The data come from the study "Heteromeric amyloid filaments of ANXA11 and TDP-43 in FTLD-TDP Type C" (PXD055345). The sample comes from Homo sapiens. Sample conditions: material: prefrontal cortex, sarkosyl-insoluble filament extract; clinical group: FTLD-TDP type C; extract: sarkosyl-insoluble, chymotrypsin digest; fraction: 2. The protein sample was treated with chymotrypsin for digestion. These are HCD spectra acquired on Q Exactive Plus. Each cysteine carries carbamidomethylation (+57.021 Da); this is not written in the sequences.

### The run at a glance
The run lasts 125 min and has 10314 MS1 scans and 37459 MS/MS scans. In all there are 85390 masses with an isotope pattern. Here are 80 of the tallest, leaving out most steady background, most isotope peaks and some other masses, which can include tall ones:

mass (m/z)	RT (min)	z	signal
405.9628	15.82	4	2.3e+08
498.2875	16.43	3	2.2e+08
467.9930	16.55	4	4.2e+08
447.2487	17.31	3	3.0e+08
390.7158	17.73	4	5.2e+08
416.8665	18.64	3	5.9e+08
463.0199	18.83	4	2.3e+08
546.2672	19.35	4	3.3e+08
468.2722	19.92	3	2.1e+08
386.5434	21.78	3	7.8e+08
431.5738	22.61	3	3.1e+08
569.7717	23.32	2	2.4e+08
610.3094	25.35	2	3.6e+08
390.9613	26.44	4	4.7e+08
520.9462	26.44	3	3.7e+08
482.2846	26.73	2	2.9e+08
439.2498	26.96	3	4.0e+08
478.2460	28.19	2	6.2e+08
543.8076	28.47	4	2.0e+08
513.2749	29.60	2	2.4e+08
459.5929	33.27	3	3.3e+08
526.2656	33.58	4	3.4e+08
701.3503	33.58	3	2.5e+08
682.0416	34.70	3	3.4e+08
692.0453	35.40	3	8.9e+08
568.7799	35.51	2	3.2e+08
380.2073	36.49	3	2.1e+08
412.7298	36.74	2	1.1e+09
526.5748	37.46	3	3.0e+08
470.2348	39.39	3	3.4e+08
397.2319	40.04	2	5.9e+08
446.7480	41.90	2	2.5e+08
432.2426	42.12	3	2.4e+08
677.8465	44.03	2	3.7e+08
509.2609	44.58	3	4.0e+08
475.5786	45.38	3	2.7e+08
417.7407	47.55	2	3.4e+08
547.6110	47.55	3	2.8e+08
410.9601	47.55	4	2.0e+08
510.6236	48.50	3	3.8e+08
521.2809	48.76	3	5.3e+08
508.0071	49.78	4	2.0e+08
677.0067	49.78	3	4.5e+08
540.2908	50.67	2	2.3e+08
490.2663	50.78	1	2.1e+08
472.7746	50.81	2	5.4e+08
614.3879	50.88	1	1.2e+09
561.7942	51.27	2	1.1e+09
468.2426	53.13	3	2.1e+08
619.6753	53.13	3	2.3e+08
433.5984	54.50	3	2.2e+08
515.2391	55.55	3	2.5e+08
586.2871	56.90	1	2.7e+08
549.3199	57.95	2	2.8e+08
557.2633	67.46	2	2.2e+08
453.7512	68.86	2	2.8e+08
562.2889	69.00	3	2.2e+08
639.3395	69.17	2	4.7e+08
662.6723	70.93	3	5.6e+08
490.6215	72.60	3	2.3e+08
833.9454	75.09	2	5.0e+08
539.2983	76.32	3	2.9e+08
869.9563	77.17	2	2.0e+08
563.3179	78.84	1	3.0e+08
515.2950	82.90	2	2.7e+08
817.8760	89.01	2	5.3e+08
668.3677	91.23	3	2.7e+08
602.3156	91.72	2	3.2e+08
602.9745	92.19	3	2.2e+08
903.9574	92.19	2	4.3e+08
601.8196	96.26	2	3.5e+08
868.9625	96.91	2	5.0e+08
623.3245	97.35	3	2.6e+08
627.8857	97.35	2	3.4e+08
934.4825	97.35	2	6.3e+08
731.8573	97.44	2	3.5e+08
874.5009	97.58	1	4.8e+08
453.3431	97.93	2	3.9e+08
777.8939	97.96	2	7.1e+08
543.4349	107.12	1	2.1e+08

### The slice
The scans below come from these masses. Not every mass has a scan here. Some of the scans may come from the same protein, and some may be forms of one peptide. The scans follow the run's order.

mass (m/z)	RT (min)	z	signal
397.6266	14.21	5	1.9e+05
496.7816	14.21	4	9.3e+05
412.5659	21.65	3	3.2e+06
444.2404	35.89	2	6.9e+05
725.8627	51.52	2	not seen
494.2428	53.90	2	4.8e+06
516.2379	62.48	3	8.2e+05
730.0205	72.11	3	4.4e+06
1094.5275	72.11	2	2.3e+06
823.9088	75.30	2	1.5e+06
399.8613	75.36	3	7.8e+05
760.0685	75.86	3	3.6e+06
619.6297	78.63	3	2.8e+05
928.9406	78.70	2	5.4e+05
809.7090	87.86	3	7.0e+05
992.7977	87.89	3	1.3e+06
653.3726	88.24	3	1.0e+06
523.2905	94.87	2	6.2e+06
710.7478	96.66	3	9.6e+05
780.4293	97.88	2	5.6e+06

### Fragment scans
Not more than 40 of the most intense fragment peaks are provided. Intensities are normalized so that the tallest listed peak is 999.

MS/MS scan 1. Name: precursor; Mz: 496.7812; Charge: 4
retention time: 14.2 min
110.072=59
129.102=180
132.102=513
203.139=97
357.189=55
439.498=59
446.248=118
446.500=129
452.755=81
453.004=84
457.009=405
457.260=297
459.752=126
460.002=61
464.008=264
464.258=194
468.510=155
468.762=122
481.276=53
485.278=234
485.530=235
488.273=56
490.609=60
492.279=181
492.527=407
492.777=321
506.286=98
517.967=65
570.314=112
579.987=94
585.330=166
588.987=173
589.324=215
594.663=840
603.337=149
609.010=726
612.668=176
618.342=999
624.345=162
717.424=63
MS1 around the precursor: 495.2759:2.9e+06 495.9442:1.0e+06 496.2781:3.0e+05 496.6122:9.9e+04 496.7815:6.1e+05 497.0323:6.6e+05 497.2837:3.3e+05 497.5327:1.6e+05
Fragment ions:
132.102  y1 +L
203.139  y2 +A
589.324  y5 +RTE
717.424  y6 +K
357.189  b3 +RAE
485.278  b4 +K
506.286  b8++
570.314  b9++ +Q
517.967  b12+++ +QKR
594.663  b14+++ +TE
618.342  b15+++ +A
492.279  precursor-H2O++++
492.527  precursor-NH3++++
492.777  precursor-NH3++++ 13C
Proposed sequence: RAEKERLQQQKRTEAL
Match confidence: firm, 99%
Other candidates: none found
Protein: Protein SCO2 homolog, mitochondrial (SCO2, O43819)

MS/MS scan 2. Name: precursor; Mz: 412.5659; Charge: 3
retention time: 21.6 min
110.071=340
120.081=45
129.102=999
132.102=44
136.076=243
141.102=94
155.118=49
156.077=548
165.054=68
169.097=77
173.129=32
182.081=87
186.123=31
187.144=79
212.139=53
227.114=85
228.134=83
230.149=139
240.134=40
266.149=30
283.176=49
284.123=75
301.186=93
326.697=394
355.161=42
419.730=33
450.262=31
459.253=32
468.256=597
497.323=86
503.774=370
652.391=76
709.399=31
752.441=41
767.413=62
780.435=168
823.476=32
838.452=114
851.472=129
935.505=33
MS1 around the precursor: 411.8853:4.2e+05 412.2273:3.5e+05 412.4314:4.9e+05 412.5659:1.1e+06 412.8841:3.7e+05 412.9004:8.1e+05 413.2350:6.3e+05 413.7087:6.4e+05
Fragment ions:
156.077  y1 +H
227.114  y2 +A
652.391  y6
326.697  y6++
767.413  y7 +D
838.452  y8 +A
419.730  y8++
935.505  y9 +P
468.256  y9++
503.774  y10++ +A
230.149  b2 +TK
301.186  b3 +A
459.253  y9-H2O++
212.139  b2-H2O
283.176  b3-H2O
141.102  int. AP-CO
169.097  int. AP
228.134  int. GVA
240.134  int. APA
284.123  int. PAD
355.161  int. APAD
110.071  H immonium
Proposed sequence: TKAPADLRGVAH
Match confidence: firm, 99%
Other candidates: none found
Protein: Complement C4-B (C4B, P0C0L5)

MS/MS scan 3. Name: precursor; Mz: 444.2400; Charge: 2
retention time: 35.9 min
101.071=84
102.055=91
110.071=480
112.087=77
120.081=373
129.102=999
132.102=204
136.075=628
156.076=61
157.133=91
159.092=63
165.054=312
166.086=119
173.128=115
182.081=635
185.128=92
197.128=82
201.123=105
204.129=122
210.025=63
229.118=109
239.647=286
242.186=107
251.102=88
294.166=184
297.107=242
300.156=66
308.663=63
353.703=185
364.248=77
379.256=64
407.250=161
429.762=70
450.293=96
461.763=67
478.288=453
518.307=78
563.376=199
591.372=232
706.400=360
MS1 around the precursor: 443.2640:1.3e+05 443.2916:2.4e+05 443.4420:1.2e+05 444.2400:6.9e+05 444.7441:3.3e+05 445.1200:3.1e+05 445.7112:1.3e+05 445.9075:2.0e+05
Fragment ions:
182.081  y1 +Y
297.107  y2 +D
294.166  b2 +RH
407.250  b3 +I
478.288  b4 +A
239.647  b4++
591.372  b5 +L
706.400  b6 +D
353.703  b6++
379.256  a3
450.293  a4
563.376  a5
157.133  int. IA-CO
185.128  int. IA
201.123  int. LD-CO
229.118  int. LD
300.156  int. ALD
110.071  H immonium
112.087  R-NH3 immonium
136.075  Y immonium
Proposed sequence: RHIALDY
Match confidence: tentative, 50%
Other candidates: RHLALDY [tentative, 50%]
The sequence fits with Ile and with Leu.
Protein: Arf-GAP with coiled-coil, ANK repeat and PH domain-containing protein 2 (ACAP2, Q15057) (or a close relative)

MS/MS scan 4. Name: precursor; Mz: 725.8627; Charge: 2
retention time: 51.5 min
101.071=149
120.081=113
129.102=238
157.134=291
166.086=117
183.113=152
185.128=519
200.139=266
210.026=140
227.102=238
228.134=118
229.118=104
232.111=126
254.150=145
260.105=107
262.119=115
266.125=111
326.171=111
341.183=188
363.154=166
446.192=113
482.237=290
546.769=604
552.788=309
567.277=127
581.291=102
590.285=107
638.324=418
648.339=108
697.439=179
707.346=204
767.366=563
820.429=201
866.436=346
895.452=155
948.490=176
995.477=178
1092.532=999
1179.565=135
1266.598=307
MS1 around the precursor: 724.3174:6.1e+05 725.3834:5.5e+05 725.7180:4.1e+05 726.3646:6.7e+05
Fragment ions:
482.237  y4
638.324  y6 +GV
767.366  y7 +E
866.436  y8 +V
995.477  y9 +E
1092.532  y10 +P
546.769  y10++
1179.565  y11 +S
590.285  y11++
1266.598  y12 +S
185.128  b2 +LA
254.150  b3-H2O
341.183  b4-H2O
567.277  b6-H2O
157.134  a2
227.102  int. PE
229.118  int. EV
326.171  int. PEV
Proposed sequence: LASSPEVEGVSGRY
Match confidence: firm, 99%
Other candidates: none found
Protein: Retinol dehydrogenase 14 (RDH14, Q9HBH5)

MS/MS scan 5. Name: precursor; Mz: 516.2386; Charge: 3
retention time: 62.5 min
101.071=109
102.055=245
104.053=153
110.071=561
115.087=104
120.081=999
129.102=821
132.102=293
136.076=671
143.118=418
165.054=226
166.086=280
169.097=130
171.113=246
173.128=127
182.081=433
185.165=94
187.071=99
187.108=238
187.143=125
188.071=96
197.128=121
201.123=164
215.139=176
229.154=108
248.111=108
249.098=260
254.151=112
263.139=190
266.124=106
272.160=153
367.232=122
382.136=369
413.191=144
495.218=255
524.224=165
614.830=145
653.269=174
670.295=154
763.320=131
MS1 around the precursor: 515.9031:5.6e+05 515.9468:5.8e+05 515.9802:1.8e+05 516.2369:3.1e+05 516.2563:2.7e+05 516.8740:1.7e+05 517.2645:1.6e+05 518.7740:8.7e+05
Fragment ions:
182.081  y1 +Y
763.320  y6
266.124  b2 +QH
413.191  b3 +F
670.295  b5 +QE
248.111  b2-H2O
249.098  b2-NH3
524.224  b4-NH3
653.269  b5-NH3
101.071  a1
173.128  int. IS-CO
201.123  int. IS
382.136  int. DEH
495.218  int. LDEH
102.055  E immonium
110.071  H immonium
120.081  F immonium
136.076  Y immonium
Proposed sequence: QHFQELDEHISY at M+1
Match confidence: good, 90%
Other candidates: none found
Protein: Exocyst complex component 5 (EXOC5, O00471)

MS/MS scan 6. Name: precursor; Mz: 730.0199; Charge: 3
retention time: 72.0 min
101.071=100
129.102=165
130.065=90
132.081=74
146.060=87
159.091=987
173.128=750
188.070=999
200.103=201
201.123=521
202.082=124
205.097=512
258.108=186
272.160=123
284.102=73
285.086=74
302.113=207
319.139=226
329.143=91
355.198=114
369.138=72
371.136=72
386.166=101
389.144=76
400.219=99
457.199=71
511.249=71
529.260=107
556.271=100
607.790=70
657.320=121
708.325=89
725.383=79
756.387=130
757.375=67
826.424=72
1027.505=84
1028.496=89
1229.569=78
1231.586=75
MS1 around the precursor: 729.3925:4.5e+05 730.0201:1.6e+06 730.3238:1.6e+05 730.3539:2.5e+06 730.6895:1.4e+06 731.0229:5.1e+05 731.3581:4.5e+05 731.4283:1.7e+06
Fragment ions:
205.097  y1 +W
319.139  y2 +N
1231.586  y10
201.123  b2 +SL
272.160  b3 +A
400.219  b4 +Q
529.260  b5 +E
657.320  b6 +Q
756.387  b7 +V
302.113  y2-NH3
389.144  y3-NH3
607.790  y10-NH3++
708.325  y13-NH3++
511.249  b5-H2O
173.128  a2
200.103  int. AQ
202.082  int. SN
258.108  int. QE
329.143  int. AQE
355.198  int. PEK
386.166  int. QEQ
725.383  int. PEKLQE
101.071  Q immonium
159.091  W immonium
Proposed sequence: SLAQEQVGGSPEKLQETSNW
Match confidence: good, 90%
Other candidates: none found
Protein: Complement C4-B (C4B, P0C0L5) (or a close relative)

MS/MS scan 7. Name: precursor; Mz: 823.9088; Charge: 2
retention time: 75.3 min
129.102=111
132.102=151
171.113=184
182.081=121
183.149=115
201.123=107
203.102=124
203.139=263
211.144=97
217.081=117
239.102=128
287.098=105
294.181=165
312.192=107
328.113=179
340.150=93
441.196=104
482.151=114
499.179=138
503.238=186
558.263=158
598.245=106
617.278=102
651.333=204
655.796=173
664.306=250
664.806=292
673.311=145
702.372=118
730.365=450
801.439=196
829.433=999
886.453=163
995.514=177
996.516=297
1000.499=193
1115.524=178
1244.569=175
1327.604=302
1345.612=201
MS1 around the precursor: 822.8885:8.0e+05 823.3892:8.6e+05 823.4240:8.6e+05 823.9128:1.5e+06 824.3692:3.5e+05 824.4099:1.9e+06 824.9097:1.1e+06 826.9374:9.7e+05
Fragment ions:
132.102  y1 +L
203.139  y2 +A
503.238  b4
617.278  b6 +GG
730.365  b7 +L
829.433  b8 +V
886.453  b9 +G
1000.499  b10 +N
1115.524  b11 +D
558.263  b11++
1244.569  b12 +E
1345.612  b13 +T
673.311  b13++
1327.604  b13-H2O
664.306  b13-H2O++
702.372  a7
801.439  a8
171.113  int. GL
201.123  int. TV
287.098  int. GND
664.806  b13-H2O++ 13C
Proposed sequence: RSMQGGLVGNDETVAL
Match confidence: firm, 99%
Other candidates: none found
Protein: Complement C4-B (C4B, P0C0L5) (or a close relative)

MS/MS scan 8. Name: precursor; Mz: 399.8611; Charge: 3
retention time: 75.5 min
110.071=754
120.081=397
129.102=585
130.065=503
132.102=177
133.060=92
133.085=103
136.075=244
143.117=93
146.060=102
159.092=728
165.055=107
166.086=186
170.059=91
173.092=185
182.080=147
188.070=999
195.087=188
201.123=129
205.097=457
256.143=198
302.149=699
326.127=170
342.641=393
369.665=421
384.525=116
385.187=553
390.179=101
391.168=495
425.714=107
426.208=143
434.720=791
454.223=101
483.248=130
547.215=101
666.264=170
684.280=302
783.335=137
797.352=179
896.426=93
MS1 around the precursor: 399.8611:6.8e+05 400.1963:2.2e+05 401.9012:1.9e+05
Fragment ions:
205.097  y1 +W
302.149  y2 +P
195.087  b2 +HG
326.127  b3 +M
454.223  b4 +K
684.280  b6 +DD
342.641  b6++
797.352  b7 +I
896.426  b8 +V
666.264  b6-H2O
390.179  b7-H2O++
110.071  H immonium
159.092  W immonium
Proposed sequence: HGMKDDIVPW
Match confidence: firm, 99%
Other candidates: none found
Protein: Palmitoyl-protein thioesterase ABHD10, mitochondrial (ABHD10, Q9NUJ1)

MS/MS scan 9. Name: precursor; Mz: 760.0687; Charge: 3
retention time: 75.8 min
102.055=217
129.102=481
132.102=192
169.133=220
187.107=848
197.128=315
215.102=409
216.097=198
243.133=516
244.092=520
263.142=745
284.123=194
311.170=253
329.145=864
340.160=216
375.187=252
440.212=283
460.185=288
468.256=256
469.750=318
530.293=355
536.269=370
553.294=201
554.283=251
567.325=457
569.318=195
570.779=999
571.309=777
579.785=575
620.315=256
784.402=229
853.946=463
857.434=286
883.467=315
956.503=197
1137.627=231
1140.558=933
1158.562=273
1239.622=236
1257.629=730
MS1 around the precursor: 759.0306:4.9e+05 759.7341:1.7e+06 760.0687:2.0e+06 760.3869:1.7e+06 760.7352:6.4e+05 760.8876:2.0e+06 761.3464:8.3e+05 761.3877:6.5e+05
Fragment ions:
132.102  y1 +L
375.187  y3 +NE
571.309  y5 +PV
1137.627  y10
569.318  y10++
215.102  b2 +DV
329.145  b3 +N
460.185  b4 +M
784.402  b7 +KPV
883.467  b8 +V
853.946  b15++
243.133  y2-H2O
553.294  y5-H2O
554.283  y5-NH3
187.107  a2
169.133  int. PV-CO
197.128  int. PV
216.097  int. NE-CO
244.092  int. NE
311.170  int. PVN
340.160  int. PNQ
440.212  int. PVNE
468.256  int. PNQK
567.325  int. PNQKV
102.055  E immonium
Proposed sequence: DVNMKPVVQEPNQKVPVNEL at M+1
Match confidence: good, 90%
Other candidates: none found
Protein: Large ribosomal subunit protein bL19m (MRPL19, P49406)

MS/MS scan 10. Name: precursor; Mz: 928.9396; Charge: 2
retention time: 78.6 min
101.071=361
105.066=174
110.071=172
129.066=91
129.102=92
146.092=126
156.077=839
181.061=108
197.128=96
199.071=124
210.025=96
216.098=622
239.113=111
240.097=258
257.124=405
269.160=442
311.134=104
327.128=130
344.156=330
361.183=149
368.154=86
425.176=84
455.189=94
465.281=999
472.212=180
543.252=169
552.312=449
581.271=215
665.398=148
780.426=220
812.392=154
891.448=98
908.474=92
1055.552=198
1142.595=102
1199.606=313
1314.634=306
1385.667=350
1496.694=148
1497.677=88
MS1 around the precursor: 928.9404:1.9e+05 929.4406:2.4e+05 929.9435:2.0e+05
Fragment ions:
156.077  y1 +H
269.160  y2 +I
465.281  y4 +PV
552.312  y5 +S
665.398  y6 +L
780.426  y7 +D
908.474  y8 +Q
1055.552  y9 +F
1199.606  y11 +GS
1314.634  y12 +D
1385.667  y13 +A
216.098  b2 +SQ
344.156  b3 +Q
472.212  b4 +Q
543.252  b5 +A
891.448  y8-NH3
1496.694  y14-NH3
812.392  y15-H2O++
199.071  b2-NH3
327.128  b3-NH3
455.189  b4-NH3
197.128  int. PV
257.124  int. QQ
101.071  Q immonium
110.071  H immonium
Proposed sequence: SQQQADGSFQDLSPVIH
Match confidence: firm, 99%
Other candidates: none found
Protein: Complement C4-B (C4B, P0C0L5)

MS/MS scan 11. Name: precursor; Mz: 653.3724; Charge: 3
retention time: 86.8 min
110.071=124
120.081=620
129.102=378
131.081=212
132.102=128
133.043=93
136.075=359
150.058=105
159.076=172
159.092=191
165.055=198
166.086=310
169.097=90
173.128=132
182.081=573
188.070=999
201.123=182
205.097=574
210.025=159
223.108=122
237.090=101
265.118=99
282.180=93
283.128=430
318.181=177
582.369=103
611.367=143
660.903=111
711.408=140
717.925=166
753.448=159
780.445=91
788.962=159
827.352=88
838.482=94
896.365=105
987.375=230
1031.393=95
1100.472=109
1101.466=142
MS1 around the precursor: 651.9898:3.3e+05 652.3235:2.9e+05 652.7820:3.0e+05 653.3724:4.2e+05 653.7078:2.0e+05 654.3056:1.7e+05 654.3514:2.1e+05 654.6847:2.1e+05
Fragment ions:
182.081  y1 +Y
283.128  y2 +T
582.369  b5
711.408  b6 +E
611.367  b11++
660.903  b12++ +V
717.925  b13++ +N
753.448  b14++ +A
788.962  b15++ +A
838.482  b16++ +V
265.118  y2-H2O
120.081  b2-NH3++
780.445  b15-NH3++
282.180  int. PAL
136.075  Y immonium
Proposed sequence: VRNLVEKTPALVNAAVTY
Match confidence: firm, 99%
Other candidates: none found
Protein: ATP synthase F(0) complex subunit g, mitochondrial (ATP5MG, O75964) (or a close relative)

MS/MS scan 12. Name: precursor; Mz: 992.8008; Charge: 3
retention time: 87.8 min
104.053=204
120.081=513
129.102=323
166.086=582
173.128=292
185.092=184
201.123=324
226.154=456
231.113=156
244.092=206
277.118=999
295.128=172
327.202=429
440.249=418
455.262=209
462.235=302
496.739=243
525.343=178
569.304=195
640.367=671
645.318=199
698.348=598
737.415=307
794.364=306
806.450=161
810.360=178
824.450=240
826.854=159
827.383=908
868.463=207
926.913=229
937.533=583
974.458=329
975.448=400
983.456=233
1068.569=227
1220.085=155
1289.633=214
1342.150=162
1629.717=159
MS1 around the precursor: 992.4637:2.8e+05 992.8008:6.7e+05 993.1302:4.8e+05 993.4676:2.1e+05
Fragment ions:
166.086  y1 +F
295.128  y2 +E
794.364  y6
496.739  y8++ +PT
1289.633  y11 +PSL
645.318  y11++
201.123  b2 +LS
525.343  b5 +PKV
640.367  b6 +D
737.415  b7 +P
824.450  b8 +S
937.533  b9 +L
1068.569  b10 +M
1629.717  b15
277.118  y2-H2O
974.458  y8-H2O
975.448  y8-NH3
806.450  b8-H2O
926.913  b18-H2O++
983.456  b19-H2O++
173.128  a2
185.092  int. SP
226.154  int. PK
244.092  int. NE
327.202  int. PTK
440.249  int. PKVD
455.262  int. PTKQ
569.304  int. PTKQN
698.348  int. PTKQNE
104.053  M immonium
120.081  F immonium
Proposed sequence: LSPKVDPSLMEDSDDGPSLPTKQNEEF at M+1
Match confidence: firm, 99%
Other candidates: none found
Protein: Protein RER1 (RER1, O15258)

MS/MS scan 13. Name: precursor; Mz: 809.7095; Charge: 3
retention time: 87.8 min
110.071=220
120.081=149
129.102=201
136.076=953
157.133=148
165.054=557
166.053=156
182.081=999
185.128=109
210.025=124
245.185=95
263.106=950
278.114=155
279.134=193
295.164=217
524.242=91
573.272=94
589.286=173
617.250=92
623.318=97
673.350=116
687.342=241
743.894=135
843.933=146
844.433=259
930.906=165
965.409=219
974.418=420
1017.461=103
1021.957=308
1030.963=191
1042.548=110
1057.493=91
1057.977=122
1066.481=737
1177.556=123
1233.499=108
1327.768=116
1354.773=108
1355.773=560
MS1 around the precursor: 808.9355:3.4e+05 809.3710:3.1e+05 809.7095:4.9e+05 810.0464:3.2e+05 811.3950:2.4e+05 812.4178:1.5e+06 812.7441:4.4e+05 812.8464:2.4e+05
Fragment ions:
182.081  y1 +Y
295.164  y2 +I
278.114  b2 +YN
1233.499  b11
617.250  b11++
930.906  b16++
974.418  b17++ +S
1030.963  b18++ +I
1066.481  b19++ +A
965.409  b17-H2O++
1021.957  b18-H2O++
157.133  int. IA-CO
185.128  int. IA
110.071  H immonium
136.076  Y immonium
Proposed sequence: YNAGPKDEDQDYIVDHSIAIY at M+1
Match confidence: good, 90%
Other candidates: none found
Protein: Protein SCO2 homolog, mitochondrial (SCO2, O43819)

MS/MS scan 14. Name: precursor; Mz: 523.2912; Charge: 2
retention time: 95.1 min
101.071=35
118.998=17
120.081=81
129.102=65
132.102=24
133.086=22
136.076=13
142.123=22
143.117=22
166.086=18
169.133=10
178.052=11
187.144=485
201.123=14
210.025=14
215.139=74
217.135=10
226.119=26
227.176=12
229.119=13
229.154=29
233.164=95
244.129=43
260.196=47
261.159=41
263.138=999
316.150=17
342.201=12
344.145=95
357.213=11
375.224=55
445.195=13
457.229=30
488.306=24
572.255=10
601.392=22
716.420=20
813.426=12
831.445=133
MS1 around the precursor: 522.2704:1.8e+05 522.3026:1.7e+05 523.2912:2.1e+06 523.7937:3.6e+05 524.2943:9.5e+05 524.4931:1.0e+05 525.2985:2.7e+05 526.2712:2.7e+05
Fragment ions:
132.102  y1 +L
260.196  y2 +K
375.224  y3 +D
488.306  y4 +I
601.392  y5 +L
716.420  y6 +D
831.445  y7 +D
215.139  b2 +TI
445.195  b4 +DD
357.213  y3-H2O
187.144  a2
342.201  int. DLI
344.145  int. IDD
457.229  int. IDDL
Proposed sequence: TIDDLIDKL
Match confidence: firm, 99%
Other candidates: none found
Protein: Palmitoyl-protein thioesterase ABHD10, mitochondrial (ABHD10, Q9NUJ1)

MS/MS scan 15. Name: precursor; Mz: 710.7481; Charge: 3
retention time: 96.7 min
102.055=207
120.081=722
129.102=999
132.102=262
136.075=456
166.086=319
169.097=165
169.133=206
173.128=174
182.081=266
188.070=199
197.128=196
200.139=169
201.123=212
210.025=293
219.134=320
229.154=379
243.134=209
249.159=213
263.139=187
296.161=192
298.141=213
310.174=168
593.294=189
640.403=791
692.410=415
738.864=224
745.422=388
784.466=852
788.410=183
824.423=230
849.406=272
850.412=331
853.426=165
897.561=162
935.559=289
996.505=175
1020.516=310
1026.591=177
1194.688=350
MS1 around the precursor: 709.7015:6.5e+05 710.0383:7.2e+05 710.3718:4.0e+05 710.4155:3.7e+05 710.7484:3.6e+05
Fragment ions:
132.102  y1 +L
219.134  y2 +S
784.466  y7
897.561  y8 +I
1026.591  y9 +E
1194.688  y11 +PA
745.422  y14++ +PPT
200.139  b2 +AK
640.403  b6
935.559  b9 +PPT
201.123  y2-H2O
296.161  int. PPT
298.141  int. PAE
593.294  int. PPTPAE
102.055  E immonium
Proposed sequence: AKVELVPPTPAEIPRAIQSL at M+1
Match confidence: good, 90%
Other candidates: none found
Protein: ATP synthase F(0) complex subunit g, mitochondrial (ATP5MG, O75964)

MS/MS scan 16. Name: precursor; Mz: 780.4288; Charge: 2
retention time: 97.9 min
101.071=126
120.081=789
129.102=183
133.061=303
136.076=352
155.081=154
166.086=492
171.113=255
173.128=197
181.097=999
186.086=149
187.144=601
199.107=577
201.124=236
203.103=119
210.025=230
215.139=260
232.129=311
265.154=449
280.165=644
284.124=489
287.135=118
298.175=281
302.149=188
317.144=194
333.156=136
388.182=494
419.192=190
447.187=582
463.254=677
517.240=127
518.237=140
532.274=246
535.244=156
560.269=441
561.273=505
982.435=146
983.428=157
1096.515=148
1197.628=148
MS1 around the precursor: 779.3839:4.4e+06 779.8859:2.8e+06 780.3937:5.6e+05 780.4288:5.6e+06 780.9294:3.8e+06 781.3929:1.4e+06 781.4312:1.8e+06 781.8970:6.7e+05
Fragment ions:
133.061  y1 +N
232.129  y2 +V
215.139  b2 +TI
1197.628  b11-H2O
187.144  a2
Proposed sequence: TIDDLIDKLSTIVN
Match confidence: tentative, 60%
Other candidates: none found
Protein: Palmitoyl-protein thioesterase ABHD10, mitochondrial (ABHD10, Q9NUJ1), if the peptide is right

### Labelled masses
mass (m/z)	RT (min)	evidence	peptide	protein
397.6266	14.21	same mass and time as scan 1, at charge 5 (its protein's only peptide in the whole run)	RAEKERLQQQKRTEAL	SCO2 (rests on one peptide)
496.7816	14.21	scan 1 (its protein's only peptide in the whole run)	RAEKERLQQQKRTEAL	SCO2 (rests on one peptide)
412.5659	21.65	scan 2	TKAPADLRGVAH	C4B
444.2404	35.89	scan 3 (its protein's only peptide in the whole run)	RHIALDY (I or L uncertain)	ACAP2 (or a close relative) (rests on one peptide)
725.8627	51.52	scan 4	LASSPEVEGVSGRY	RDH14
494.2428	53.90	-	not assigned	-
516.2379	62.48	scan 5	QHFQELDEHISY at M+1	EXOC5
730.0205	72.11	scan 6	SLAQEQVGGSPEKLQETSNW	C4B (or a close relative)
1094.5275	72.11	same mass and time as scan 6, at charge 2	SLAQEQVGGSPEKLQETSNW	C4B (or a close relative)
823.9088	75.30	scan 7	RSMQGGLVGNDETVAL	C4B (or a close relative)
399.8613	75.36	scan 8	HGMKDDIVPW	ABHD10
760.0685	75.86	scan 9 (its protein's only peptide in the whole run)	DVNMKPVVQEPNQKVPVNEL at M+1	MRPL19 (rests on one peptide)
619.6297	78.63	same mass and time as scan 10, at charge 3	SQQQADGSFQDLSPVIH	C4B
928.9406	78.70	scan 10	SQQQADGSFQDLSPVIH	C4B
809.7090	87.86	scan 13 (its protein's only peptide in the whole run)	YNAGPKDEDQDYIVDHSIAIY at M+1	SCO2 (rests on one peptide)
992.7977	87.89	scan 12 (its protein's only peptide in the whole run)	LSPKVDPSLMEDSDDGPSLPTKQNEEF at M+1	RER1 (rests on one peptide)
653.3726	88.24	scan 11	VRNLVEKTPALVNAAVTY	ATP5MG (or a close relative)
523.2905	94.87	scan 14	TIDDLIDKL	ABHD10
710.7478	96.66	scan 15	AKVELVPPTPAEIPRAIQSL at M+1	ATP5MG
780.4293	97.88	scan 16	TIDDLIDKLSTIVN (uncertain)	ABHD10, if the peptide is right

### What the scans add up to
- Scans 1 and 13: 2 peptides of Protein SCO2 homolog, mitochondrial (SCO2, O43819). These scans cover residues 79-94 and 209-229 of its 266 residues.
- Scans 2, 6, 7 and 10: 4 peptides of Complement C4-B (C4B, P0C0L5). These scans cover residues 1087-1106, 1109-1141 and 1203-1214 of its 1744 residues. 2 of the peptides could also come from a close relative.
- Scans 8 and 14: 2 peptides of Palmitoyl-protein thioesterase ABHD10, mitochondrial (ABHD10, Q9NUJ1). These scans cover residues 245-254 and 293-301 of its 306 residues. Scan 16 may belong here too.
- Scans 11 and 15: 2 peptides of ATP synthase F(0) complex subunit g, mitochondrial (ATP5MG, O75964). These scans cover residues 5-22 and 34-53 of its 103 residues. 1 of the peptides could also come from a close relative.